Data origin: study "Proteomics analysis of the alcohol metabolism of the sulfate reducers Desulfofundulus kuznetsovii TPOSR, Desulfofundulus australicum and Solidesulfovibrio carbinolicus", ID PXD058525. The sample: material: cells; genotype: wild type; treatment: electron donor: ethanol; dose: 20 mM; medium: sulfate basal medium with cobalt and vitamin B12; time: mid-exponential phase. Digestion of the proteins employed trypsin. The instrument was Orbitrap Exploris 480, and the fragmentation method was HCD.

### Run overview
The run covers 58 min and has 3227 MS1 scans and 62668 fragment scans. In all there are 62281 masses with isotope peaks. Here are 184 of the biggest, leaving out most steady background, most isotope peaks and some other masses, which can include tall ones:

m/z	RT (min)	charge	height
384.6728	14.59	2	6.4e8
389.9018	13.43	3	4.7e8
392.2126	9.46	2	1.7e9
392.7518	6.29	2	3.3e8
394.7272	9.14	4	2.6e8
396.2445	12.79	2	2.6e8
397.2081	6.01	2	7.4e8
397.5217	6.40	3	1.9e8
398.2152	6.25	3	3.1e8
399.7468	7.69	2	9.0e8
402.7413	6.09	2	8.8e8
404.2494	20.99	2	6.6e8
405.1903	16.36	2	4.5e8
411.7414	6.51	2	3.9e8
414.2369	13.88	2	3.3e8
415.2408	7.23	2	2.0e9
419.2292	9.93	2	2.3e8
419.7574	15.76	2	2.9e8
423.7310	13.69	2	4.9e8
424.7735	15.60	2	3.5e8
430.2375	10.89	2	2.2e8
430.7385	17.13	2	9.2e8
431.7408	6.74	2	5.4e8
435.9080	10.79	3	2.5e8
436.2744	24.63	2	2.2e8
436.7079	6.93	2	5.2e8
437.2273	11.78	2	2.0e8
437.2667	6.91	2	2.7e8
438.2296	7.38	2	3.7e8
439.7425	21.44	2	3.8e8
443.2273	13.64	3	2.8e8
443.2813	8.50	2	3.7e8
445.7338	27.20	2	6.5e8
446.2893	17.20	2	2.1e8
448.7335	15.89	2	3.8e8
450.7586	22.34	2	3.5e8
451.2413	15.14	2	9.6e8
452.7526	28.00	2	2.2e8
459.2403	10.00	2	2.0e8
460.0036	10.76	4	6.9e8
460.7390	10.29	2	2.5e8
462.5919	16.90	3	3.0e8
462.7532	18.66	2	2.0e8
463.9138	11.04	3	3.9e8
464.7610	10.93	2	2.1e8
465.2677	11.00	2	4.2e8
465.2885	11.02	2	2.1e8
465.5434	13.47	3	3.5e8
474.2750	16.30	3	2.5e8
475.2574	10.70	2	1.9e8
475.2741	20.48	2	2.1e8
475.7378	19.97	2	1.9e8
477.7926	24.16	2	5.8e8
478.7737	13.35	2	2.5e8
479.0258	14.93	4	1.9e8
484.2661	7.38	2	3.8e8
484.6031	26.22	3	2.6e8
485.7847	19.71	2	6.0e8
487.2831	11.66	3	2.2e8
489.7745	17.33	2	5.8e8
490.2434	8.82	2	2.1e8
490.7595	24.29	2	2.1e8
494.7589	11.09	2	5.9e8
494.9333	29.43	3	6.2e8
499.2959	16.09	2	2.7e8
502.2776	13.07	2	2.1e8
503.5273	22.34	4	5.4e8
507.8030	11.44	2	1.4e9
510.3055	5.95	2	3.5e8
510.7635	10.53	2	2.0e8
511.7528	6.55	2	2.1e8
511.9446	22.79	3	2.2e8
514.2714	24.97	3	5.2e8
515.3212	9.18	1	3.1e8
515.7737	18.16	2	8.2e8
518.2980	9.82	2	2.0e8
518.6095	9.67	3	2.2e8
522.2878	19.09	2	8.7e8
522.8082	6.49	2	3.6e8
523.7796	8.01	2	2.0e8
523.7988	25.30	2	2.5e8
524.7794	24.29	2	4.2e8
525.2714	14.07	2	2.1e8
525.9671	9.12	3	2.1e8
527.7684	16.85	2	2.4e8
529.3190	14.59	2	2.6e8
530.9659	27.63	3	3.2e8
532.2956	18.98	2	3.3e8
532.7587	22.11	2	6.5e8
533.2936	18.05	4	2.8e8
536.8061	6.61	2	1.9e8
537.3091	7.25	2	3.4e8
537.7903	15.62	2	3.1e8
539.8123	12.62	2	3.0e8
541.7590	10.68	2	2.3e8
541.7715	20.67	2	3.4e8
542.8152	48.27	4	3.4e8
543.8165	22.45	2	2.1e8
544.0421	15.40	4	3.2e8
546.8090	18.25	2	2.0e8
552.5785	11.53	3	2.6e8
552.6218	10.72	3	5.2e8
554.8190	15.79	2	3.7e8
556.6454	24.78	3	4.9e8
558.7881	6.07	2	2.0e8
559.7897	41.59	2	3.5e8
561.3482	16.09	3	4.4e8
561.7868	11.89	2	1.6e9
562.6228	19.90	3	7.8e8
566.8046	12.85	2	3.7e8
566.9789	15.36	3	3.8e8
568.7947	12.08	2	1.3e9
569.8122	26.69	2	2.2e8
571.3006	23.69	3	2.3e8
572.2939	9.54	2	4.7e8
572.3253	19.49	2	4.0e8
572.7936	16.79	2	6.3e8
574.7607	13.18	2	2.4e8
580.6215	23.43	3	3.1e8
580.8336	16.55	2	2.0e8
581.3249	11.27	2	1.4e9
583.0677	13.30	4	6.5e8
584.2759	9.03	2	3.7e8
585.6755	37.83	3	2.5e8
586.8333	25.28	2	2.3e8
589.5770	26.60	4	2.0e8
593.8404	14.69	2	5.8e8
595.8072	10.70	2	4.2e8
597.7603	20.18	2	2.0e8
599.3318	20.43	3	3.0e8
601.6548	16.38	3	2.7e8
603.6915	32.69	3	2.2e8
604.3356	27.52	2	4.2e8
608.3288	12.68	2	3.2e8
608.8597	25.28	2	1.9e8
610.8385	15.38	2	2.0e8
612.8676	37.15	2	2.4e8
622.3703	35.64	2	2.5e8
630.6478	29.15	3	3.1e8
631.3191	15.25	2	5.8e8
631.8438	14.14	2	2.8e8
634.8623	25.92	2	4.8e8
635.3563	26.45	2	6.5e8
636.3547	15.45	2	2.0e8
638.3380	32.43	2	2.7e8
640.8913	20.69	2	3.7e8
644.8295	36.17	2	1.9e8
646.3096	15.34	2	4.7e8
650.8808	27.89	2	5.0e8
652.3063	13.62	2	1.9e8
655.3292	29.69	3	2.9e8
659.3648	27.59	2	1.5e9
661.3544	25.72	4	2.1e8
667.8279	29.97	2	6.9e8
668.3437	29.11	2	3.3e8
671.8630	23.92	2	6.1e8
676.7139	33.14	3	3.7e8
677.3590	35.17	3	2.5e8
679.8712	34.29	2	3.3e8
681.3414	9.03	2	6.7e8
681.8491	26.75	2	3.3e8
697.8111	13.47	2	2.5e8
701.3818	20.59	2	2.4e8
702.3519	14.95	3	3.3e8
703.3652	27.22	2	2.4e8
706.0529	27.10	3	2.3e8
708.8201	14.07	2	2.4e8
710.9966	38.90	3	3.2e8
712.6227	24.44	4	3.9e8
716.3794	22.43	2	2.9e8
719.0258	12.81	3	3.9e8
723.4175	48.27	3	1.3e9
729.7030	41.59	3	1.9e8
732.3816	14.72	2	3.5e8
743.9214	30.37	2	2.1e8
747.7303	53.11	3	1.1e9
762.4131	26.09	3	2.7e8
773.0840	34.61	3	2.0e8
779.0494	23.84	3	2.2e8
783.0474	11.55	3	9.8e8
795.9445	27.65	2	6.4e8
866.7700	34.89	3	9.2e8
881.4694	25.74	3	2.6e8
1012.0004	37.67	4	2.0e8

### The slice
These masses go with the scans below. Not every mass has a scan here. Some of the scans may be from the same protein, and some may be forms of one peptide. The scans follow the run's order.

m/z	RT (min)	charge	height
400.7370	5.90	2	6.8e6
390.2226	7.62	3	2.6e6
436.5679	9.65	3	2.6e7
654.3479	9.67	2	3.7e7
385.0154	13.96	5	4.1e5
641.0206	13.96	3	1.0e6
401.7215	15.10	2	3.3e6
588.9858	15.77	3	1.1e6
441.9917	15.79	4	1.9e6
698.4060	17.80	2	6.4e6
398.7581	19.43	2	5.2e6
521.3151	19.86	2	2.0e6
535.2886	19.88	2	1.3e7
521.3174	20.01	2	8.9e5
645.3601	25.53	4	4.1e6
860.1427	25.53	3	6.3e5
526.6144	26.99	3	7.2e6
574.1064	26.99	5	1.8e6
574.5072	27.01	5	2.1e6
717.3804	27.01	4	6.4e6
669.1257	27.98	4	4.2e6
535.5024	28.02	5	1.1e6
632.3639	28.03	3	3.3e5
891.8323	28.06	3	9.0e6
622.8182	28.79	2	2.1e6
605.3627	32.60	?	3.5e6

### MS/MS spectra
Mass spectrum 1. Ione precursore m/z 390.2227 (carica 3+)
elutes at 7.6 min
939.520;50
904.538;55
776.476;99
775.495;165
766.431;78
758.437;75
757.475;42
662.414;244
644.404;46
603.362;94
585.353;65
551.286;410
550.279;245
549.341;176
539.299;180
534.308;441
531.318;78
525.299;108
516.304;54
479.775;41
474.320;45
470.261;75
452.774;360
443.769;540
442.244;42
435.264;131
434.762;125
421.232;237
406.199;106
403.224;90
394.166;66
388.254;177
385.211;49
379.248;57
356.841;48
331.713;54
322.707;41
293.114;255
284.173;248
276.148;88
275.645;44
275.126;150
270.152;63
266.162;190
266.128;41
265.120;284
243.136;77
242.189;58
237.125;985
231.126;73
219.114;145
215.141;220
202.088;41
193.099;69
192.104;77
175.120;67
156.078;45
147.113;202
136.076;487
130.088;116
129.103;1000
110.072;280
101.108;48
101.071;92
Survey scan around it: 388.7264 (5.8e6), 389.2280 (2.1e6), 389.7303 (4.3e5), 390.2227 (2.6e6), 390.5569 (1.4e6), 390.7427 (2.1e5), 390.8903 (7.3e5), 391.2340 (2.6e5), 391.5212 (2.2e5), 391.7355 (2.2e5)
Match: TYELLKHHK (firm)
Protein: DNA-directed RNA polymerase subunit beta (rpoB, A0A4P6HLU9, Solidesulfovibrio carbinolicus)
Fragment matches: 147.113 = y1 | 284.173 = y2 | 421.232 = y3 | 662.414 = y5 | 331.713 = y5^2+ | 775.495 = y6 | 388.254 = y6^2+ | 904.538 = y7 | 452.774 = y7^2+ | 534.308 = y8^2+ | 265.120 = b2 | 394.166 = b3 | 129.103 = y1-H2O | 130.088 = y1-NH3 | 266.162 = y2-H2O | 403.224 = y3-H2O | 531.318 = y4-H2O | 443.769 = y7-H2O^2+ | 525.299 = y8-H2O^2+ | 237.125 = a2 | 215.141 = EL-CO internal | 242.189 = LK internal | 243.136 = EL internal | 275.126 = HH internal | 293.114 = YE internal | 379.248 = LKH internal | 406.199 = YEL internal | 516.304 = LKHH internal | 101.108 = imm K | 110.072 = imm H | 136.076 = imm Y

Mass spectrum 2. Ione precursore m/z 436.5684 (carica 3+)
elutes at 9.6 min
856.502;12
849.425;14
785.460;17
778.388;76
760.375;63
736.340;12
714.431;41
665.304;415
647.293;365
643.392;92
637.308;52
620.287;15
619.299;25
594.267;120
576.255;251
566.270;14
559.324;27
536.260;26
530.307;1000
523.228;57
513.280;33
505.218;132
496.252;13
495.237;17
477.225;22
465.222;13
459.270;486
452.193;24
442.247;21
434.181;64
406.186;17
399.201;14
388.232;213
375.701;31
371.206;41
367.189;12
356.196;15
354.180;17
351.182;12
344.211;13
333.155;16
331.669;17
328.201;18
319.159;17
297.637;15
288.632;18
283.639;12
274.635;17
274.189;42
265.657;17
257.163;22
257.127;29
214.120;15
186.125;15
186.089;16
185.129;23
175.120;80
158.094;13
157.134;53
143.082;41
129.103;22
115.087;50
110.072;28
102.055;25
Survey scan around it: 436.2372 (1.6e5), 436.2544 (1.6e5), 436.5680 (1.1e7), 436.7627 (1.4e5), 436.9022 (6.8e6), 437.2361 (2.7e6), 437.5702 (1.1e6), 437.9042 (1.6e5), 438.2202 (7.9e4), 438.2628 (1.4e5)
Match: EGQHAAAIAANVR (firm)
Protein: DNA-directed RNA polymerase subunit beta (rpoB, A0A4P6HLU9, Solidesulfovibrio carbinolicus)
Fragment matches: 175.120 = y1 | 274.189 = y2 | 388.232 = y3 | 459.270 = y4 | 530.307 = y5 | 265.657 = y5^2+ | 643.392 = y6 | 714.431 = y7 | 785.460 = y8 | 856.502 = y9 | 452.193 = b4 | 523.228 = b5 | 594.267 = b6 | 297.637 = b6^2+ | 665.304 = b7 | 333.155 = b7^2+ | 778.388 = b8 | 849.425 = b9 | 158.094 = y1-NH3 | 257.163 = y2-NH3 | 371.206 = y3-NH3 | 442.247 = y4-NH3 | 513.280 = y5-NH3 | 434.181 = b4-H2O | 505.218 = b5-H2O | 576.255 = b6-H2O | 288.632 = b6-H2O^2+ | 647.293 = b7-H2O | 760.375 = b8-H2O | 102.055 = a1 | 495.237 = a5 | 566.270 = a6 | 637.308 = a7 | 115.087 = AA-CO internal | 143.082 = AA internal | 157.134 = AI-CO internal | 185.129 = AI internal | 186.089 = GQ internal | 186.125 = NV-CO internal | 214.120 = NV internal | 257.127 = AAN internal | 351.182 = HAAA internal | 356.196 = AANV internal | 110.072 = imm H

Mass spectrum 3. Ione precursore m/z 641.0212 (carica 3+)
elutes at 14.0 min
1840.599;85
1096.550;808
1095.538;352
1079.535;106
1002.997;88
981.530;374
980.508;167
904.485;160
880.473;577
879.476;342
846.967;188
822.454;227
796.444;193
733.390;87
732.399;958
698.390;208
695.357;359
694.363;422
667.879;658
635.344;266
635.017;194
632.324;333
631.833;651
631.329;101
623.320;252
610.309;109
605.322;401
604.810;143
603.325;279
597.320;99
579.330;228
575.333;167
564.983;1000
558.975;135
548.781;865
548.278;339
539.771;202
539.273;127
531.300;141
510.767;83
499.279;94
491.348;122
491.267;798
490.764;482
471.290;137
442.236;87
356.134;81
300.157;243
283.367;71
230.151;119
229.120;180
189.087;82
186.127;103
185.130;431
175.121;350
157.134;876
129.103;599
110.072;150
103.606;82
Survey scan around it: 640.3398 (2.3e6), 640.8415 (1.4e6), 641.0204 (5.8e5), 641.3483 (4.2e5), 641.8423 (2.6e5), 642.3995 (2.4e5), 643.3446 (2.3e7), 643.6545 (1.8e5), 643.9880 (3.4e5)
Match: LDTKEGQHAAAIAANVRR (good)
Protein: DNA-directed RNA polymerase subunit beta (rpoB, A0A4P6HLU9, Solidesulfovibrio carbinolicus)
Fragment matches: 175.121 = y1 | 471.290 = y9^2+ | 575.333 = y11^2+ | 667.879 = y13^2+ | 732.399 = y14^2+ | 796.444 = y15^2+ | 531.300 = y15^3+ | 846.967 = y16^2+ | 564.983 = y16^3+ | 904.485 = y17^2+ | 603.325 = y17^3+ | 229.120 = b2 | 635.017 = p-H2O^3+ | 635.344 = p-NH3^3+ | 110.072 = imm H

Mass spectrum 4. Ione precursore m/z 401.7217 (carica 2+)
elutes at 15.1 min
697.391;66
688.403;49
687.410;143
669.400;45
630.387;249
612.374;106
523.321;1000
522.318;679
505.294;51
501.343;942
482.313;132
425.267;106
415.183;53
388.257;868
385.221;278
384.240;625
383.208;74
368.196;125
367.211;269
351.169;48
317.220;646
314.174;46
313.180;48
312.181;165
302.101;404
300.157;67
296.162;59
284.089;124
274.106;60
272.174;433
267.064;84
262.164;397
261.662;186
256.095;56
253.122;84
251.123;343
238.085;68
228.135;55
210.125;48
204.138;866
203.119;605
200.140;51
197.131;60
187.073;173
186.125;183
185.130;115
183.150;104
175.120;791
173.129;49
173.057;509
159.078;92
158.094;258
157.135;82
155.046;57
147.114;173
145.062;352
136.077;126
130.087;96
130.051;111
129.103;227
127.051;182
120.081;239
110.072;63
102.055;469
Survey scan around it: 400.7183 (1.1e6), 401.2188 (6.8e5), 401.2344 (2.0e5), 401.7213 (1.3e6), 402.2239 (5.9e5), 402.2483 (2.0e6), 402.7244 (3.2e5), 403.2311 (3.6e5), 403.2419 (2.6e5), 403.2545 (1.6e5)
Match: DGELALGK (firm)
Protein: DNA-directed RNA polymerase subunit beta (rpoB, A0A4P6HLU9, Solidesulfovibrio carbinolicus)
Fragment matches: 147.114 = y1 | 204.138 = y2 | 317.220 = y3 | 388.257 = y4 | 501.343 = y5 | 630.387 = y6 | 687.410 = y7 | 173.057 = b2 | 302.101 = b3 | 415.183 = b4 | 129.103 = y1-H2O | 130.087 = y1-NH3 | 186.125 = y2-H2O | 612.374 = y6-H2O | 669.400 = y7-H2O | 155.046 = b2-H2O | 284.089 = b3-H2O | 145.062 = a2 | 274.106 = a3 | 296.162 = ELA-H2O internal | 300.157 = GEL internal | 314.174 = ELA internal | 102.055 = imm E

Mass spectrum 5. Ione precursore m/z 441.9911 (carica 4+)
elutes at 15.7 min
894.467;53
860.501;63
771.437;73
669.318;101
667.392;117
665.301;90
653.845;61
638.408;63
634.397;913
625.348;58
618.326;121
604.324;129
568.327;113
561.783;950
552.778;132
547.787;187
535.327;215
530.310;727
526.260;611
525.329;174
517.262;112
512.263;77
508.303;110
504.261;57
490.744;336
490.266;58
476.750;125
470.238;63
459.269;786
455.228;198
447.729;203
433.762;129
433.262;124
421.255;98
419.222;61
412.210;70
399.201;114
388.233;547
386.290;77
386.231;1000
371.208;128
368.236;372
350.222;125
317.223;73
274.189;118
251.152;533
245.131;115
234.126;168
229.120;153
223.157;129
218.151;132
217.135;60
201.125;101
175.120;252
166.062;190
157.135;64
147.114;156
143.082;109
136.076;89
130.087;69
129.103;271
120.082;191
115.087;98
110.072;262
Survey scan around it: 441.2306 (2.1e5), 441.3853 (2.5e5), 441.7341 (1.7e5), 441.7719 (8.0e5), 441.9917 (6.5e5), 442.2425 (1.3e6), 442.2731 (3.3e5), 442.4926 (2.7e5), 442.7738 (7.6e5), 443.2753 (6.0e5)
Relative to scan 2, the neutral mass is about 457.25 Da heavier. Shared peaks include that scan's y1, y2, y3, y4 and y5. Shifted by that mass, divided by the ion's charge: scan 2's b6^2+ to 526.260 (b10^2+ here), b7^2+ to 561.783 (b11^2+ here).
Match: LDTKEGQHAAAIAANVR (firm)
Protein: DNA-directed RNA polymerase subunit beta (rpoB, A0A4P6HLU9, Solidesulfovibrio carbinolicus)
Fragment matches: 175.120 = y1 | 274.189 = y2 | 388.233 = y3 | 459.269 = y4 | 530.310 = y5 | 229.120 = b2 | 455.228 = b8^2+ | 490.744 = b9^2+ | 526.260 = b10^2+ | 561.783 = b11^2+ | 618.326 = b12^2+ | 653.845 = b13^2+ | 371.208 = y3-NH3 | 517.262 = b10-H2O^2+ | 552.778 = b11-H2O^2+ | 201.125 = a2 | 115.087 = AA-CO internal | 143.082 = AA internal | 110.072 = imm H
Further peaks fit a co-eluting peptide: LHVAFVAK (2+), giving 147.114 = y1 | 218.151 = y2 | 251.152 = b2 | 350.222 = b3 | 421.255 = b4 | 535.327 = y5 | 568.327 = b5 | 634.397 = y6 | 667.392 = b6

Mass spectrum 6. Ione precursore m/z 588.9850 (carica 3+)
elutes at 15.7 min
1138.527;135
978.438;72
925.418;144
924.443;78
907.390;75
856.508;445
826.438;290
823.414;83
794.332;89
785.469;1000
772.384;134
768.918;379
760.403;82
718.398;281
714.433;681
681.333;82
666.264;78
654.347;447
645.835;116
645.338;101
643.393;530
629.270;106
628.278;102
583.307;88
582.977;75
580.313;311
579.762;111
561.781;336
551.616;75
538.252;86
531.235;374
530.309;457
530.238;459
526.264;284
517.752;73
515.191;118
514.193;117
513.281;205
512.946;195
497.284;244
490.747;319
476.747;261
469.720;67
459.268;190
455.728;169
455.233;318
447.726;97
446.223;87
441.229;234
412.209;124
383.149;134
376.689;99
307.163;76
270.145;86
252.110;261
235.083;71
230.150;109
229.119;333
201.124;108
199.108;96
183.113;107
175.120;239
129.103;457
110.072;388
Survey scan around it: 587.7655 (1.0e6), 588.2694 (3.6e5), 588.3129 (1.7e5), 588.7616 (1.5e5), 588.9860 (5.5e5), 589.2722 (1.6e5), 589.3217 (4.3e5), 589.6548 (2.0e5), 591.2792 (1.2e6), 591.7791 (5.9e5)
Same neutral mass as scan 5, in a different charge state and at about the same time. Shared peaks include that scan's b2, b8^2+, b9^2+, b10^2+, b11^2+, y1, y4 and y5.
Match: LDTKEGQHAAAIAANVR (firm)
Protein: DNA-directed RNA polymerase subunit beta (rpoB, A0A4P6HLU9, Solidesulfovibrio carbinolicus)
Fragment matches: 175.120 = y1 | 459.268 = y4 | 530.309 = y5 | 643.393 = y6 | 714.433 = y7 | 785.469 = y8 | 856.508 = y9 | 497.284 = y10^2+ | 654.347 = y13^2+ | 718.398 = y14^2+ | 768.918 = y15^2+ | 512.946 = y15^3+ | 826.438 = y16^2+ | 229.119 = b2 | 772.384 = b7 | 455.233 = b8^2+ | 490.747 = b9^2+ | 526.264 = b10^2+ | 561.781 = b11^2+ | 513.281 = y5-NH3 | 645.835 = y13-NH3^2+ | 760.403 = y15-NH3^2+ | 441.229 = b4-NH3 | 446.223 = b8-H2O^2+ | 517.752 = b10-NH3^2+ | 645.338 = b13-NH3^2+ | 201.124 = a2 | 582.977 = p-H2O^3+ | 583.307 = p-NH3^3+ | 230.150 = TK internal | 110.072 = imm H

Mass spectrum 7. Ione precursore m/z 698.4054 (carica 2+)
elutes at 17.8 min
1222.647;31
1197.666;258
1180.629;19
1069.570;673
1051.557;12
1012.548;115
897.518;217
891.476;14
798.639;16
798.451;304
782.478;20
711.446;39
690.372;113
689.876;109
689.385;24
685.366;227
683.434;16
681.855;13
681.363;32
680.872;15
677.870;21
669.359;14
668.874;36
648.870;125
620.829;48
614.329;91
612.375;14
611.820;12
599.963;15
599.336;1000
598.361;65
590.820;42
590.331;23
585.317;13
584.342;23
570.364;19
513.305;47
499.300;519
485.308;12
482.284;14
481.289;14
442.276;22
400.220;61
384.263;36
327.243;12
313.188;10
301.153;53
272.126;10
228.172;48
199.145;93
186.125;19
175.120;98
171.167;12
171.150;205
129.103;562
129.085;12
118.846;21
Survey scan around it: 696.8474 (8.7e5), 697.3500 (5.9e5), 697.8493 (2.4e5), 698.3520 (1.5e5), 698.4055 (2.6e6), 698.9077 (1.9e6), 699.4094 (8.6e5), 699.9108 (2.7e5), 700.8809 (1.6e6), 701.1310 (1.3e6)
Match: VVKGDVLADGPGIR (firm)
Protein: DNA-directed RNA polymerase subunit beta (rpoB, A0A4P6HLU9, Solidesulfovibrio carbinolicus)
Fragment matches: 175.120 = y1 | 442.276 = y4 | 499.300 = y5 | 614.329 = y6 | 685.366 = y7 | 798.451 = y8 | 1012.548 = y10 | 1069.570 = y11 | 1197.666 = y12 | 599.336 = y12^2+ | 648.870 = y13^2+ | 199.145 = b2 | 327.243 = b3 | 384.263 = b4 | 598.361 = b6 | 711.446 = b7 | 782.478 = b8 | 1051.557 = y11-H2O | 1180.629 = y12-NH3 | 590.331 = y12-H2O^2+ | 590.820 = y12-NH3^2+ | 171.150 = a2 | 570.364 = a6 | 186.125 = KG internal | 228.172 = VK internal | 272.126 = GDV internal | 301.153 = KGD internal | 400.220 = VKGD internal

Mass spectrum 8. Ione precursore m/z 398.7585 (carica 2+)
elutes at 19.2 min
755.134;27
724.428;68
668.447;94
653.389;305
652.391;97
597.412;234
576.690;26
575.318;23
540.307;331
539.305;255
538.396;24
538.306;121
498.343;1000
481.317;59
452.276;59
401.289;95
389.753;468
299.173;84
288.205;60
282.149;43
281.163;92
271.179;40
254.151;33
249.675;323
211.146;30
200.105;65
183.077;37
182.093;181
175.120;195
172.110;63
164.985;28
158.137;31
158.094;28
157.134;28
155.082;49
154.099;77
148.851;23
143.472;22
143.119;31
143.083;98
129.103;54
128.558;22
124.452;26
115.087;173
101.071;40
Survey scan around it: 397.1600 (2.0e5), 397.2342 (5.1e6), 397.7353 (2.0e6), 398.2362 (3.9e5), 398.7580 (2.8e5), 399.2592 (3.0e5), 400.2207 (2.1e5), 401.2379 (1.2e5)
Match: QAVPLLR (fair) / QAVPLIR (speculative)
These differ only by I and L, which have the same mass.
Protein: DNA-directed RNA polymerase subunit beta (rpoB, A0A4P6HLU9, Solidesulfovibrio carbinolicus)
Fragment matches (first sequence): 175.120 = y1 | 288.205 = y2 | 401.289 = y3 | 498.343 = y4 | 249.675 = y4^2+ | 597.412 = y5 | 668.447 = y6 | 200.105 = b2 | 299.173 = b3 | 158.094 = y1-NH3 | 481.317 = y4-NH3 | 182.093 = b2-H2O | 183.077 = b2-NH3 | 281.163 = b3-H2O | 282.149 = b3-NH3 | 101.071 = a1 | 172.110 = a2 | 271.179 = a3 | 389.753 = p-H2O^2+ | 211.146 = PL internal

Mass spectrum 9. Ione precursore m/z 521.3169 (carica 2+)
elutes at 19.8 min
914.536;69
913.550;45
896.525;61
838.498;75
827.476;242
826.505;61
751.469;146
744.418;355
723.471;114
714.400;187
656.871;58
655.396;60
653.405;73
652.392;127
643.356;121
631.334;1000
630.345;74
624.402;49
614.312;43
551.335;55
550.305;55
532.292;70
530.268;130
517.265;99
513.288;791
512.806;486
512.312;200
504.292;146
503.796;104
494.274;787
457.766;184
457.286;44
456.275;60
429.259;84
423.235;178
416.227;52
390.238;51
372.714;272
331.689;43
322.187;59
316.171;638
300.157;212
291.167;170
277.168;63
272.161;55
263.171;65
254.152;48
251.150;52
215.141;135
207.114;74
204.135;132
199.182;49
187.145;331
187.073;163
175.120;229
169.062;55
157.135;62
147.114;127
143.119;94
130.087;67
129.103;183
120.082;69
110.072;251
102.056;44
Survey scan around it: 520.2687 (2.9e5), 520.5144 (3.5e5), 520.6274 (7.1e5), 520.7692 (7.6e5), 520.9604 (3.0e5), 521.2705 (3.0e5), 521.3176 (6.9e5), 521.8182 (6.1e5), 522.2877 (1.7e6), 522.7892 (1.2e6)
Match: RLWPVVSGK (firm)
Protein: DNA-directed RNA polymerase subunit beta (rpoB, A0A4P6HLU9, Solidesulfovibrio carbinolicus)
Fragment matches: 147.114 = y1 | 204.135 = y2 | 291.167 = y3 | 390.238 = y4 | 456.275 = b3 | 277.168 = b4^2+ | 652.392 = b5 | 751.469 = b6 | 838.498 = b7 | 129.103 = y1-H2O | 130.087 = y1-NH3 | 624.402 = a5 | 723.471 = a6 | 512.312 = p-H2O^2+ | 512.806 = p-NH3^2+
Further peaks fit a co-eluting peptide: EGLLHATFR (2+), giving 175.120 = y1 | 187.073 = b2 | 300.157 = b3 | 322.187 = y2 | 423.235 = y3 | 494.274 = y4 | 550.305 = b5 | 631.334 = y5 | 744.418 = y6

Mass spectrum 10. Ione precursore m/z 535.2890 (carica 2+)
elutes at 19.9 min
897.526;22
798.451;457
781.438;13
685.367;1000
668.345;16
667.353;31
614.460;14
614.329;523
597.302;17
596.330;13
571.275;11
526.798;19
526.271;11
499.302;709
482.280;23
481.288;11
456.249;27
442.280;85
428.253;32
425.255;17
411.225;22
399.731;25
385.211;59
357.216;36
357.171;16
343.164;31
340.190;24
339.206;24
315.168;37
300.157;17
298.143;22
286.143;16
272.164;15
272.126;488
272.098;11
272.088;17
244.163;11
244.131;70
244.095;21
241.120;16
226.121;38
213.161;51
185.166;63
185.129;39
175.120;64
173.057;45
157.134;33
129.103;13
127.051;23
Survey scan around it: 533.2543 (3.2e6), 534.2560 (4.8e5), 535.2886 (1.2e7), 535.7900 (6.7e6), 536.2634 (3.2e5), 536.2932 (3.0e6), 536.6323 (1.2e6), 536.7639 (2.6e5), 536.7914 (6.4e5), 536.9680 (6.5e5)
Relative to scan 7, this peptide measures about 326.23 Da lighter. Recurring here: scan 7's y1, y4, y5, y6, y7 and y8. Shifted by that mass: scan 7's b6 to 272.126 (b3 here), b7 to 385.211 (b4 here), b8 to 456.249 (b5 here).
Match: GDVLADGPGIR (firm)
Protein: DNA-directed RNA polymerase subunit beta (rpoB, A0A4P6HLU9, Solidesulfovibrio carbinolicus)
Fragment matches: 175.120 = y1 | 442.280 = y4 | 499.302 = y5 | 614.329 = y6 | 685.367 = y7 | 798.451 = y8 | 399.731 = y8^2+ | 897.526 = y9 | 173.057 = b2 | 272.126 = b3 | 385.211 = b4 | 456.249 = b5 | 571.275 = b6 | 425.255 = y4-NH3 | 482.280 = y5-NH3 | 597.302 = y6-NH3 | 667.353 = y7-H2O | 668.345 = y7-NH3 | 244.131 = a3 | 357.216 = a4 | 428.253 = a5 | 157.134 = LA-CO internal | 185.129 = LA internal | 185.166 = VL-CO internal | 213.161 = VL internal | 244.095 = ADG internal | 300.157 = LAD internal

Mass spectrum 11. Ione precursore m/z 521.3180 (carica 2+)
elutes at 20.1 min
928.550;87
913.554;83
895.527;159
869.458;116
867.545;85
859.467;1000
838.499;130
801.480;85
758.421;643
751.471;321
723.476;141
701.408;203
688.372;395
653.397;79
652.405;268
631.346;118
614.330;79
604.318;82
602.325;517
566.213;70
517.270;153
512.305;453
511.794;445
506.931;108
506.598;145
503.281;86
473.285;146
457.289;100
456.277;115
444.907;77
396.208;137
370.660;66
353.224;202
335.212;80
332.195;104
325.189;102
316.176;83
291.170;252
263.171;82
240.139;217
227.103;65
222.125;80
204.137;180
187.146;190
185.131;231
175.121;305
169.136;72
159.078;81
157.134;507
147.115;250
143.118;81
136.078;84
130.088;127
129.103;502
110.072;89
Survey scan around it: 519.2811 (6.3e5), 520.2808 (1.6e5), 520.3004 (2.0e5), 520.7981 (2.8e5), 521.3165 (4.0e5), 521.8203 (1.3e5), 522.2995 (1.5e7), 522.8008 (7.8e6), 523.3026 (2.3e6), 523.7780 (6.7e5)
Same precursor as scan 9 and at about the same time. Shared peaks include that scan's b3, b5, b6, b7, y1, y2 and y3.
Match: RLWPVVSGK (firm)
Protein: DNA-directed RNA polymerase subunit beta (rpoB, A0A4P6HLU9, Solidesulfovibrio carbinolicus)
Fragment matches: 147.115 = y1 | 204.137 = y2 | 291.170 = y3 | 456.277 = b3 | 652.405 = b5 | 751.471 = b6 | 838.499 = b7 | 895.527 = b8 | 129.103 = y1-H2O | 130.088 = y1-NH3 | 723.476 = a6

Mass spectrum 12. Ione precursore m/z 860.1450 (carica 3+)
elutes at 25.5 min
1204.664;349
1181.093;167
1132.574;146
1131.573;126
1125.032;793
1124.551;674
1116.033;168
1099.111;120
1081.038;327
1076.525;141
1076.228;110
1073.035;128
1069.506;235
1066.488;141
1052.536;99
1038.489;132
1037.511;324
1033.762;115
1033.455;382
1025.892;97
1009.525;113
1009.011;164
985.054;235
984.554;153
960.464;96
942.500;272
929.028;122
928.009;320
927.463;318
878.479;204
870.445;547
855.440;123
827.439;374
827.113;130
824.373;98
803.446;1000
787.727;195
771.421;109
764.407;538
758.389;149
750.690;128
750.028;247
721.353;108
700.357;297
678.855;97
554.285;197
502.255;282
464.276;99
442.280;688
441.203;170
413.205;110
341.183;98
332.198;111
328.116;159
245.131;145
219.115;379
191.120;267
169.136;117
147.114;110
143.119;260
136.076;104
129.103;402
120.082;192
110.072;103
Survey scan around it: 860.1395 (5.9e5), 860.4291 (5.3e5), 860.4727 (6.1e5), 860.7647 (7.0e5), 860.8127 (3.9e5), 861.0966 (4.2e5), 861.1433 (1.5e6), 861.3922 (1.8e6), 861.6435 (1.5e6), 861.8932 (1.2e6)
Match: VAPDDILVGKITPKGETQLTPEEK (good)
Protein: DNA-directed RNA polymerase subunit beta (rpoB, A0A4P6HLU9, Solidesulfovibrio carbinolicus)
Fragment matches: 147.114 = y1 | 502.255 = y4 | 1131.573 = y10 | 678.855 = y12^2+ | 878.479 = y16^2+ | 928.009 = y17^2+ | 984.554 = y18^2+ | 1204.664 = y22^2+ | 827.113 = y23^3+ | 129.103 = y1-H2O | 927.463 = y8-H2O | 143.119 = a2 | 985.054 = y18^2+ M+1 | 1132.574 = y10 M+1

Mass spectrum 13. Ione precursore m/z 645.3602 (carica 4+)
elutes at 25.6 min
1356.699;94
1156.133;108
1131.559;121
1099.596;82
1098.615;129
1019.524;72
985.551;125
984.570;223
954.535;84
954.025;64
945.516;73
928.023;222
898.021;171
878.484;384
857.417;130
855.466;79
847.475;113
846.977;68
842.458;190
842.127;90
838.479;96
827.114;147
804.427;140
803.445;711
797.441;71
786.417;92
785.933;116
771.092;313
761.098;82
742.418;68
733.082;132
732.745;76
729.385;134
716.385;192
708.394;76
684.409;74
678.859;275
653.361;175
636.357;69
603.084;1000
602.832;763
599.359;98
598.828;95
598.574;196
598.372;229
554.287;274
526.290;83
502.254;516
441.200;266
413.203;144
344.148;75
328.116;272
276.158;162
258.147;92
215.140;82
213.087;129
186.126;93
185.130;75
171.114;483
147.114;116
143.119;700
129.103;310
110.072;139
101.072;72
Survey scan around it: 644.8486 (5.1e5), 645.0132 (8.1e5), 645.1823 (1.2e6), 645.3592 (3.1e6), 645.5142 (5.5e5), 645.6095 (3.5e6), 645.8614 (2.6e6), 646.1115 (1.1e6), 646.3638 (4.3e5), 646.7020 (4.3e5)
Same neutral mass as scan 12, in a different charge state and at about the same time. The peaks in common include that scan's y1, y4, y10, y12^2+, y16^2+, y17^2+, y18^2+ and y23^3+.
Match: VAPDDILVGKITPKGETQLTPEEK (firm)
Protein: DNA-directed RNA polymerase subunit beta (rpoB, A0A4P6HLU9, Solidesulfovibrio carbinolicus)
Fragment matches: 147.114 = y1 | 276.158 = y2 | 502.254 = y4 | 716.385 = y6 | 1131.559 = y10 | 1356.699 = y12 | 678.859 = y12^2+ | 729.385 = y13^2+ | 785.933 = y14^2+ | 878.484 = y16^2+ | 928.023 = y17^2+ | 984.570 = y18^2+ | 1098.615 = y20^2+ | 732.745 = y20^3+ | 1156.133 = y21^2+ | 771.092 = y21^3+ | 803.445 = y22^3+ | 602.832 = y22^4+ | 827.114 = y23^3+ | 171.114 = b2 | 129.103 = y1-H2O | 258.147 = y2-H2O | 143.119 = a2 | 186.126 = GK internal | 213.087 = PD internal | 215.140 = IT internal | 328.116 = PDD internal | 344.148 = DDI internal | 441.200 = PDDI internal | 554.287 = PDDIL internal | 101.072 = imm Q | 603.084 = y22^4+ M+1 | 733.082 = y20^3+ M+1

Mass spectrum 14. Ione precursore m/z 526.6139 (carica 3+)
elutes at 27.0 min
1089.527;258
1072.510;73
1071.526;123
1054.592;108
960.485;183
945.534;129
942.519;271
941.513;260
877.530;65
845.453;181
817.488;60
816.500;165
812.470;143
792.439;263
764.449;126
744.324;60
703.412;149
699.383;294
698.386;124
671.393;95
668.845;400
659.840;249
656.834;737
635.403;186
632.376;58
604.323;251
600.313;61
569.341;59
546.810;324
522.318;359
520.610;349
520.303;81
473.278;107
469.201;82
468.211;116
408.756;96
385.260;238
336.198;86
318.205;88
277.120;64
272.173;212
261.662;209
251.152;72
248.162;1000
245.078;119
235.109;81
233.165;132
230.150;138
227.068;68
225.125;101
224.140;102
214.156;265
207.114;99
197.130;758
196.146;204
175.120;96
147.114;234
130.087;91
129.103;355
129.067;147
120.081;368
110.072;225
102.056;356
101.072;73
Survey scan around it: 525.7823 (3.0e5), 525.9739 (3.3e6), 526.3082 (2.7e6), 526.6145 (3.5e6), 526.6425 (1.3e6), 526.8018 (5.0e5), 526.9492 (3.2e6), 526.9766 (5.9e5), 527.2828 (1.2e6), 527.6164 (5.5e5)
Match: QIEDFELARLDTK (firm)
Protein: DNA-directed RNA polymerase subunit beta (rpoB, A0A4P6HLU9, Solidesulfovibrio carbinolicus)
Fragment matches: 147.114 = y1 | 248.162 = y2 | 632.376 = y5 | 703.412 = y6 | 816.500 = y7 | 408.756 = y7^2+ | 945.534 = y8 | 473.278 = y8^2+ | 546.810 = y9^2+ | 604.323 = y10^2+ | 668.845 = y11^2+ | 129.103 = y1-H2O | 130.087 = y1-NH3 | 230.150 = y2-H2O | 659.840 = y11-H2O^2+ | 224.140 = b2-H2O | 225.125 = b2-NH3 | 468.211 = b4-H2O | 744.324 = b6-H2O | 656.834 = b11-H2O^2+ | 101.072 = a1 | 214.156 = a2 | 520.610 = p-H2O^3+ | 227.068 = ED-H2O internal | 245.078 = ED internal | 277.120 = FE internal | 102.056 = imm E | 120.081 = imm F
Further peaks fit a co-eluting peptide: ASLRDGVLELHLPR (3+), giving 175.120 = y1 | 272.173 = y2 | 385.260 = y3 | 522.318 = y4 | 600.313 = b6 | 635.403 = y5 | 699.383 = b7 | 764.449 = y6 | 812.470 = b8 | 877.530 = y7 | 941.513 = b9 | 1054.592 = b10

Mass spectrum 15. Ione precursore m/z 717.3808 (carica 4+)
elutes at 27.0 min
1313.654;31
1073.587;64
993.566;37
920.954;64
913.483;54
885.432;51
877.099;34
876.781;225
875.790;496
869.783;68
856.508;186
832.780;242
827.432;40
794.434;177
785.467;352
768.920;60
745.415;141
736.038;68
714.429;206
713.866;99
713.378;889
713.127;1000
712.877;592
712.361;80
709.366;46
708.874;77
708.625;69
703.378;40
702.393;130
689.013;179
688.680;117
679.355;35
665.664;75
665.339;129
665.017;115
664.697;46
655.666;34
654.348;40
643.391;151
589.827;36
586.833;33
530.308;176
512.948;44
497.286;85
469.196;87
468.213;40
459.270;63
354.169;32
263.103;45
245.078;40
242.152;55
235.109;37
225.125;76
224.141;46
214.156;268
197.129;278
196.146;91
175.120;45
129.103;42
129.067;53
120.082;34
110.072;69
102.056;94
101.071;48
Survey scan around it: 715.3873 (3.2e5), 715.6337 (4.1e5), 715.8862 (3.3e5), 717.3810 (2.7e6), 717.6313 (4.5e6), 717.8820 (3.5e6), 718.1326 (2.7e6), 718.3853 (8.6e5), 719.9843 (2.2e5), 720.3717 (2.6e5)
Compared with scan 5, the neutral mass is about 1101.56 Da heavier. Recurring here: scan 5's y1, y4 and y5.
Match: QIEDFELARLDTKEGQHAAAIAANVR (firm)
Protein: DNA-directed RNA polymerase subunit beta (rpoB, A0A4P6HLU9, Solidesulfovibrio carbinolicus)
Fragment matches: 175.120 = y1 | 459.270 = y4 | 530.308 = y5 | 643.391 = y6 | 714.429 = y7 | 785.467 = y8 | 856.508 = y9 | 993.566 = y10 | 497.286 = y10^2+ | 589.827 = y12^2+ | 654.348 = y13^2+ | 768.920 = y15^2+ | 512.948 = y15^3+ | 664.697 = y19^3+ | 702.393 = y20^3+ | 745.415 = y21^3+ | 794.434 = y22^3+ | 832.780 = y23^3+ | 875.790 = y24^3+ | 913.483 = y25^3+ | 242.152 = b2 | 224.141 = b2-H2O | 225.125 = b2-NH3 | 354.169 = b3-NH3 | 468.213 = b4-H2O | 469.196 = b4-NH3 | 1313.654 = b11-NH3 | 101.071 = a1 | 214.156 = a2 | 712.877 = p-H2O^4+ | 713.127 = p-NH3^4+ | 235.109 = DF-CO internal | 245.078 = ED internal | 263.103 = DF internal | 102.056 = imm E | 110.072 = imm H | 120.082 = imm F | 713.378 = p-NH3^4+ M+1

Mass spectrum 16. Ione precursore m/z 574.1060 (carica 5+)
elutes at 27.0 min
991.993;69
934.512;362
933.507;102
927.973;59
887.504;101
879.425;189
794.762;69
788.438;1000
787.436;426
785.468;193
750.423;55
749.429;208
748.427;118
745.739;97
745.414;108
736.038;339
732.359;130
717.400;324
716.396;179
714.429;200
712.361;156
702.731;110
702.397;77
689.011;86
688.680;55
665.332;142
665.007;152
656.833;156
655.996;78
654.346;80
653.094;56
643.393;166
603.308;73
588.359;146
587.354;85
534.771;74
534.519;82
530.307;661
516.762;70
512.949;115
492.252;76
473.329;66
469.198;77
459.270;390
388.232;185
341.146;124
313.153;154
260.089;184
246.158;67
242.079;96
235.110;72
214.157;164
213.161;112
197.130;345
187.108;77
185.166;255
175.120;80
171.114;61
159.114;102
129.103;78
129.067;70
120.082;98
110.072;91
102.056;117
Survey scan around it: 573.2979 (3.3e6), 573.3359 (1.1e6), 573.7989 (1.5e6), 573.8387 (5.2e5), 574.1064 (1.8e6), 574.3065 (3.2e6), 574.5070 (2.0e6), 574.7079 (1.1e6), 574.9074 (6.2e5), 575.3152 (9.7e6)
The same neutral mass as scan 15, in a different charge state and at about the same time. Shared peaks include scan 15's y5, y6, y7, y8, y13^2+, y15^3+, y20^3+ and y21^3+.
Match: QIEDFELARLDTKEGQHAAAIAANVR (good)
Protein: DNA-directed RNA polymerase subunit beta (rpoB, A0A4P6HLU9, Solidesulfovibrio carbinolicus)
Fragment matches: 175.120 = y1 | 388.232 = y3 | 459.270 = y4 | 530.307 = y5 | 643.393 = y6 | 714.429 = y7 | 785.468 = y8 | 654.346 = y13^2+ | 512.949 = y15^3+ | 702.397 = y20^3+ | 745.414 = y21^3+ | 469.198 = b4-NH3 | 656.833 = b11-H2O^2+ | 214.157 = a2 | 102.056 = imm E | 110.072 = imm H | 120.082 = imm F | 702.731 = y20^3+ M+1
Further peaks fit a co-eluting peptide: GDSVAEDLLAR (2+), giving 246.158 = y2 | 260.089 = b3 | 587.354 = y5 | 716.396 = y6 | 787.436 = y7

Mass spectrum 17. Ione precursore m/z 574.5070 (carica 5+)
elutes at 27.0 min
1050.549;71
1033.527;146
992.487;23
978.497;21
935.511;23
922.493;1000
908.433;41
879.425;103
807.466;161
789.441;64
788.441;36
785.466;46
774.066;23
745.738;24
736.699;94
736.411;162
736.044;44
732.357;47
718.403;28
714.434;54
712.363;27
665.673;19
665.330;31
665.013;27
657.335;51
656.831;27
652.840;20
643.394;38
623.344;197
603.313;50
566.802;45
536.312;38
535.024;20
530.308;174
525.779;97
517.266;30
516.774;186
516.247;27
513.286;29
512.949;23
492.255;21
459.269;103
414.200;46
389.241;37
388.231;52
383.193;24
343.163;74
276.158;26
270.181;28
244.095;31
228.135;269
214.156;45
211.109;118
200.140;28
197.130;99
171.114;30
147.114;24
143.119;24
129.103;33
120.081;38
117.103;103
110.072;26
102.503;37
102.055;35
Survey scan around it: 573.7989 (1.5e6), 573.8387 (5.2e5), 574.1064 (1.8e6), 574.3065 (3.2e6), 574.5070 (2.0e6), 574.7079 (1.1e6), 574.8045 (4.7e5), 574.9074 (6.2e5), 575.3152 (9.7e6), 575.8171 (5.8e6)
Match: QIEDFELARLDTKEGQHAAAIAANVR picked at isotope +2 (good)
Protein: DNA-directed RNA polymerase subunit beta (rpoB, A0A4P6HLU9, Solidesulfovibrio carbinolicus)
Fragment matches: 388.231 = y3 | 459.269 = y4 | 530.308 = y5 | 643.394 = y6 | 714.434 = y7 | 785.466 = y8 | 718.403 = y14^2+ | 512.949 = y15^3+ | 513.286 = y5-NH3 | 656.831 = b11-H2O^2+ | 657.335 = b11-NH3^2+ | 214.156 = a2 | 102.055 = imm E | 110.072 = imm H | 120.081 = imm F

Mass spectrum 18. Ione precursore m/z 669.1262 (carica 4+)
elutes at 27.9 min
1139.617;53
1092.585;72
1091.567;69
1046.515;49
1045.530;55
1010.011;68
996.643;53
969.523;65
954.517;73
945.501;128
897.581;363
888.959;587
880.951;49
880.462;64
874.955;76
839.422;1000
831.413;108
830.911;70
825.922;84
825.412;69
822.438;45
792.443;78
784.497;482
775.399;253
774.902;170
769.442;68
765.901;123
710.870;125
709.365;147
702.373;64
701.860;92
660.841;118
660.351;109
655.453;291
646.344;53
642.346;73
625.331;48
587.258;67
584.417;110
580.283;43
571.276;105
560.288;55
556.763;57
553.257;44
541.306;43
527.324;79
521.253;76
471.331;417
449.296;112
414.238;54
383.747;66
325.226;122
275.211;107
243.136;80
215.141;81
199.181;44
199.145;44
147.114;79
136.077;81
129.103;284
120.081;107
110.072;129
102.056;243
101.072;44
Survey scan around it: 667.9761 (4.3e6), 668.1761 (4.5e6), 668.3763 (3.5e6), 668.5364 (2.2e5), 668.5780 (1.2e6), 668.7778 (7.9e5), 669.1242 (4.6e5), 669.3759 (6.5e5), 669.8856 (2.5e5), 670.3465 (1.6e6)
Match: KGEVLLEANHPMTQEVLEALPVKK (firm)
Protein: DNA-directed RNA polymerase subunit beta (rpoB, A0A4P6HLU9, Solidesulfovibrio carbinolicus)
Fragment matches: 147.114 = y1 | 275.211 = y2 | 471.331 = y4 | 584.417 = y5 | 655.453 = y6 | 784.497 = y7 | 897.581 = y8 | 449.296 = y8^2+ | 996.643 = y9 | 414.238 = b4 | 527.324 = b5 | 769.442 = b7 | 954.517 = b9 | 660.351 = b12^2+ | 710.870 = b13^2+ | 774.902 = b14^2+ | 839.422 = b15^2+ | 888.959 = b16^2+ | 945.501 = b17^2+ | 1010.011 = b18^2+ | 1045.530 = b19^2+ | 129.103 = y1-H2O | 383.747 = y7-H2O^2+ | 701.860 = b13-H2O^2+ | 765.901 = b14-H2O^2+ | 830.911 = b15-NH3^2+ | 215.141 = LE-CO internal | 243.136 = LE internal | 325.226 = PVK internal | 101.072 = imm Q | 102.056 = imm E | 110.072 = imm H | 775.399 = b14^2+ M+1 | 831.413 = b15-NH3^2+ M+1

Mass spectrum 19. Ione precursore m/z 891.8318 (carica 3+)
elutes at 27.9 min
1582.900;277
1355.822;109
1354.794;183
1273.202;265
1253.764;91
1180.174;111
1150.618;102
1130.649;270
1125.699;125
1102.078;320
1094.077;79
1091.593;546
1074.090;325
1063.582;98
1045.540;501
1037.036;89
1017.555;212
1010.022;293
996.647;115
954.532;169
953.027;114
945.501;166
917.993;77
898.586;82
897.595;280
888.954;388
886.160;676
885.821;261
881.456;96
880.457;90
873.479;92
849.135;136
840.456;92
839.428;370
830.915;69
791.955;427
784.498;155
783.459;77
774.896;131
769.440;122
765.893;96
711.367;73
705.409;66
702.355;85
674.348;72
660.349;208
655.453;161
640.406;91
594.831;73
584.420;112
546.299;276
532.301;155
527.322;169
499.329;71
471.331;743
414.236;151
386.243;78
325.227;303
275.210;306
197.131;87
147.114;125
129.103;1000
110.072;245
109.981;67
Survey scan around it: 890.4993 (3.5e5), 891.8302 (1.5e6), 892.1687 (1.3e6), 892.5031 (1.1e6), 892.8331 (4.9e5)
Same neutral mass as scan 18, in a different charge state and at about the same time. Recurring here: scan 18's y1, y2, y4, y5, y6, y7, y8 and y9.
Match: KGEVLLEANHPMTQEVLEALPVKK (firm)
Protein: DNA-directed RNA polymerase subunit beta (rpoB, A0A4P6HLU9, Solidesulfovibrio carbinolicus)
Fragment matches: 147.114 = y1 | 275.210 = y2 | 471.331 = y4 | 584.420 = y5 | 655.453 = y6 | 784.498 = y7 | 897.595 = y8 | 996.647 = y9 | 1125.699 = y10 | 1253.764 = y11 | 1354.794 = y12 | 1582.900 = y14 | 791.955 = y14^2+ | 953.027 = y17^2+ | 1017.555 = y18^2+ | 1074.090 = y19^2+ | 1130.649 = y20^2+ | 1180.174 = y21^2+ | 1273.202 = y23^2+ | 849.135 = y23^3+ | 414.236 = b4 | 527.322 = b5 | 640.406 = b6 | 769.440 = b7 | 954.532 = b9 | 1091.593 = b10 | 546.299 = b10^2+ | 594.831 = b11^2+ | 660.349 = b12^2+ | 774.896 = b14^2+ | 839.428 = b15^2+ | 888.954 = b16^2+ | 945.501 = b17^2+ | 1010.022 = b18^2+ | 1045.540 = b19^2+ | 1102.078 = b20^2+ | 1150.618 = b21^2+ | 129.103 = y1-H2O | 702.355 = b13-NH3^2+ | 765.893 = b14-H2O^2+ | 830.915 = b15-NH3^2+ | 880.457 = b16-NH3^2+ | 1037.036 = b19-NH3^2+ | 386.243 = a4 | 499.329 = a5 | 885.821 = p-H2O^3+ | 886.160 = p-NH3^3+ | 197.131 = PV internal | 325.227 = PVK internal | 110.072 = imm H

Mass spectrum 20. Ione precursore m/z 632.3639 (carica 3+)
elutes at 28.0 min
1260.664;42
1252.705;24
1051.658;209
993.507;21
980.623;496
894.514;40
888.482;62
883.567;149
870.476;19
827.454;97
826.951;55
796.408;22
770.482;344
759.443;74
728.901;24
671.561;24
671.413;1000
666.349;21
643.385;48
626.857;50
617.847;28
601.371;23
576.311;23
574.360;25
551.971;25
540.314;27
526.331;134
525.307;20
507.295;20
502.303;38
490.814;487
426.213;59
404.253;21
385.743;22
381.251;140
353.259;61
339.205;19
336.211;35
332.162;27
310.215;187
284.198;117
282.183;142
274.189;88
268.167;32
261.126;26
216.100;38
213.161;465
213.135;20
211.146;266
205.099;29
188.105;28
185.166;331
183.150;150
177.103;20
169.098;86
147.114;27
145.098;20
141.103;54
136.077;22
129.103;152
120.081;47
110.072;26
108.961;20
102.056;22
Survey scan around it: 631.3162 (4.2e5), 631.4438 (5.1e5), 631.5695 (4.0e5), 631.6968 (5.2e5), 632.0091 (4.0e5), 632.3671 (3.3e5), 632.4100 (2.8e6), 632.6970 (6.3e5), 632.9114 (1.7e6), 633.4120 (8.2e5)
Match: NTSLKVPPGIEGTVIDVR (good)
Protein: DNA-directed RNA polymerase subunit beta (rpoB, A0A4P6HLU9, Solidesulfovibrio carbinolicus)
Fragment matches: 274.189 = y2 | 502.303 = y4 | 601.371 = y5 | 759.443 = y7 | 888.482 = y8 | 1252.705 = y12 | 626.857 = y12^2+ | 216.100 = b2 | 643.385 = b6 | 894.514 = b9 | 870.476 = y8-H2O | 617.847 = y12-H2O^2+ | 188.105 = a2 | 102.056 = imm E
Further peaks fit a co-eluting peptide: LVAPIVPAVASVK (2+), giving 147.114 = y1 | 213.161 = b2 | 284.198 = b3 | 381.251 = b4 | 404.253 = y4 | 574.360 = y6 | 671.413 = y7 | 770.482 = y8 | 883.567 = y9 | 980.623 = y10 | 1051.658 = y11

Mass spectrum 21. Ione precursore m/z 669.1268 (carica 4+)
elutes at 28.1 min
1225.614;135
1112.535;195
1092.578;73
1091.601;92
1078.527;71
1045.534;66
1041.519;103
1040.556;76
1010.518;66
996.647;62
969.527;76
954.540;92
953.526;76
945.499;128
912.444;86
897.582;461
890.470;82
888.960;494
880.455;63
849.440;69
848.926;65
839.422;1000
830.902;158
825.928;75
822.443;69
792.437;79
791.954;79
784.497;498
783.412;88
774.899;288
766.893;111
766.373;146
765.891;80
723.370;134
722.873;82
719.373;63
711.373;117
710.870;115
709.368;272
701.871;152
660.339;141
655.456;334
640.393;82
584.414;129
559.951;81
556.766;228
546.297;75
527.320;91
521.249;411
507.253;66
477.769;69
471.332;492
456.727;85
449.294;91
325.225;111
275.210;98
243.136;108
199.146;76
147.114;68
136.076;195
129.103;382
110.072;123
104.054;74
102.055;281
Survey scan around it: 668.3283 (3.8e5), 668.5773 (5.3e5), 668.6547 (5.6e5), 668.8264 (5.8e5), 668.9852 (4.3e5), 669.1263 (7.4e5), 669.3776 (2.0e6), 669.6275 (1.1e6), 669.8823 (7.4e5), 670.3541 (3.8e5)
The same precursor as scan 18 and at about the same time. The peaks in common include scan 18's y2, y4, y5, y6, y7, y8, y8^2+ and y9.
Match: KGEVLLEANHPMTQEVLEALPVKK (firm)
Protein: DNA-directed RNA polymerase subunit beta (rpoB, A0A4P6HLU9, Solidesulfovibrio carbinolicus)
Fragment matches: 147.114 = y1 | 275.210 = y2 | 471.332 = y4 | 584.414 = y5 | 655.456 = y6 | 784.497 = y7 | 897.582 = y8 | 449.294 = y8^2+ | 996.647 = y9 | 791.954 = y14^2+ | 527.320 = b5 | 954.540 = b9 | 477.769 = b9^2+ | 1091.601 = b10 | 546.297 = b10^2+ | 660.339 = b12^2+ | 710.870 = b13^2+ | 774.899 = b14^2+ | 839.422 = b15^2+ | 559.951 = b15^3+ | 888.960 = b16^2+ | 945.499 = b17^2+ | 1045.534 = b19^2+ | 129.103 = y1-H2O | 701.871 = b13-H2O^2+ | 765.891 = b14-H2O^2+ | 766.373 = b14-NH3^2+ | 830.902 = b15-NH3^2+ | 880.455 = b16-NH3^2+ | 243.136 = LE internal | 325.225 = PVK internal | 102.055 = imm E | 104.054 = imm M | 110.072 = imm H | 711.373 = b13^2+ M+1

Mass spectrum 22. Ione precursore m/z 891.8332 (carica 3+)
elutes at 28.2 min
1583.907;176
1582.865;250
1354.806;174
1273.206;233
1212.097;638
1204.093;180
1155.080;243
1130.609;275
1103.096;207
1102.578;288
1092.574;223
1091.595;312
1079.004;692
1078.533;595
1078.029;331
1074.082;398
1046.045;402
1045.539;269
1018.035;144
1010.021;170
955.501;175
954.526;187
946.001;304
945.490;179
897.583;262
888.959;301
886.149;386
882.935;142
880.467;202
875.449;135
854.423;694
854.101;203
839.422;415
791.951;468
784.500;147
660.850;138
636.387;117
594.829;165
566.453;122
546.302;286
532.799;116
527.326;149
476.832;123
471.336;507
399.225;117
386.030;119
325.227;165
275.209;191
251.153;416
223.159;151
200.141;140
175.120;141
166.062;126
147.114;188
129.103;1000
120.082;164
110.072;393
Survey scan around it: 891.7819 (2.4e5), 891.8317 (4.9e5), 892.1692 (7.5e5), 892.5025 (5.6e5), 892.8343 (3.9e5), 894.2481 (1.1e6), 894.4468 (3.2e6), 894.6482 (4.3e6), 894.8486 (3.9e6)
Same neutral mass as scan 21, at another charge and at about the same time. The peaks in common include that scan's b17^2+, b19^2+, y1, y2, y4, y7, y8 and y14^2+.
Match: KGEVLLEANHPMTQEVLEALPVKK (firm)
Protein: DNA-directed RNA polymerase subunit beta (rpoB, A0A4P6HLU9, Solidesulfovibrio carbinolicus)
Fragment matches: 147.114 = y1 | 275.209 = y2 | 471.336 = y4 | 784.500 = y7 | 897.583 = y8 | 1354.806 = y12 | 791.951 = y14^2+ | 1074.082 = y19^2+ | 1130.609 = y20^2+ | 1273.206 = y23^2+ | 527.326 = b5 | 954.526 = b9 | 1091.595 = b10 | 546.302 = b10^2+ | 594.829 = b11^2+ | 839.422 = b15^2+ | 888.959 = b16^2+ | 945.490 = b17^2+ | 1010.021 = b18^2+ | 1045.539 = b19^2+ | 129.103 = y1-H2O | 886.149 = p-NH3^3+ | 325.227 = PVK internal | 399.225 = GEVL internal | 110.072 = imm H | 1046.045 = b19^2+ M+1

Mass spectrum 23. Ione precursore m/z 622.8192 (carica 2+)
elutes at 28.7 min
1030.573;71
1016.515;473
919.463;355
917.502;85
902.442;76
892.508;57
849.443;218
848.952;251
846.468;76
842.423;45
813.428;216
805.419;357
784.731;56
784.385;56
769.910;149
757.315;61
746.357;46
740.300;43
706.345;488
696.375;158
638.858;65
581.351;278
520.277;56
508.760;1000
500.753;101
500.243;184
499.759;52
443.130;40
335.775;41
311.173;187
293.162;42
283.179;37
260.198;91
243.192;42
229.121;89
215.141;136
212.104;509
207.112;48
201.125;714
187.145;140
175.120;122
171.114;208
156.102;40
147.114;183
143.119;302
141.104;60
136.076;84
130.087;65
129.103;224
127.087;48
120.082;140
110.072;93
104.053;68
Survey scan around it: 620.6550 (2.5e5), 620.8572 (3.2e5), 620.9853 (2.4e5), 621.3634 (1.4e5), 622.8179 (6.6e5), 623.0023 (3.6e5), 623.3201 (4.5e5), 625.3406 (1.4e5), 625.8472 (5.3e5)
Match: DIPNVGEEMLK (firm)
Protein: DNA-directed RNA polymerase subunit beta (rpoB, A0A4P6HLU9, Solidesulfovibrio carbinolicus)
Fragment matches: 147.114 = y1 | 260.198 = y2 | 520.277 = y4 | 706.345 = y6 | 805.419 = y7 | 919.463 = y8 | 1016.515 = y9 | 508.760 = y9^2+ | 229.121 = b2 | 129.103 = y1-H2O | 130.087 = y1-NH3 | 902.442 = y8-NH3 | 499.759 = y9-H2O^2+ | 500.243 = y9-NH3^2+ | 201.125 = a2 | 212.104 = PN internal | 311.173 = PNV internal | 104.053 = imm M

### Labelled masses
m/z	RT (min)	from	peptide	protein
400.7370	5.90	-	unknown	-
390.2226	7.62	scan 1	TYELLKHHK	rpoB
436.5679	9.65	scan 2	EGQHAAAIAANVR	rpoB
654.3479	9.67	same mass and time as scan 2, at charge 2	EGQHAAAIAANVR	rpoB
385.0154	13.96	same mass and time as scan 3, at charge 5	LDTKEGQHAAAIAANVRR	rpoB
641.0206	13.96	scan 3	LDTKEGQHAAAIAANVRR	rpoB
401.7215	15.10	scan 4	DGELALGK	rpoB
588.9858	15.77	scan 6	LDTKEGQHAAAIAANVR	rpoB
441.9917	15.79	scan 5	LDTKEGQHAAAIAANVR	rpoB
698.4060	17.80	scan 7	VVKGDVLADGPGIR	rpoB
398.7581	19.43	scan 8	QAVPLLR (I or L uncertain)	rpoB
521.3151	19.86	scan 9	RLWPVVSGK	rpoB
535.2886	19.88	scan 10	GDVLADGPGIR	rpoB
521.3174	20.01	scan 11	RLWPVVSGK	rpoB
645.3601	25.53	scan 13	VAPDDILVGKITPKGETQLTPEEK	rpoB
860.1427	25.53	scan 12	VAPDDILVGKITPKGETQLTPEEK	rpoB
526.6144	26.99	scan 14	QIEDFELARLDTK	rpoB
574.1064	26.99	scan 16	QIEDFELARLDTKEGQHAAAIAANVR	rpoB
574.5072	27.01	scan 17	QIEDFELARLDTKEGQHAAAIAANVR picked at isotope +2	rpoB
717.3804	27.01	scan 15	QIEDFELARLDTKEGQHAAAIAANVR	rpoB
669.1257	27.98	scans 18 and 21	KGEVLLEANHPMTQEVLEALPVKK	rpoB
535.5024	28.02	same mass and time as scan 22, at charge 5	KGEVLLEANHPMTQEVLEALPVKK	rpoB
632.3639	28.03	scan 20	NTSLKVPPGIEGTVIDVR	rpoB
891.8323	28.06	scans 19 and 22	KGEVLLEANHPMTQEVLEALPVKK	rpoB
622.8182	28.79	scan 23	DIPNVGEEMLK	rpoB
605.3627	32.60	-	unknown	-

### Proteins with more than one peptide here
- Scans 1, 2, 3, 4, 5, 6, 7, 8, 9, 10, 11, 12, 13, 14, 15, 16, 17, 18, 19, 20, 21, 22 and 23: 15 peptides of DNA-directed RNA polymerase subunit beta (rpoB, A0A4P6HLU9, Solidesulfovibrio carbinolicus). These scans cover residues 688-694, 750-758, 777-798, 853-863, 877-900, 915-932, 947-982 and 993-1016 of its 1369 residues.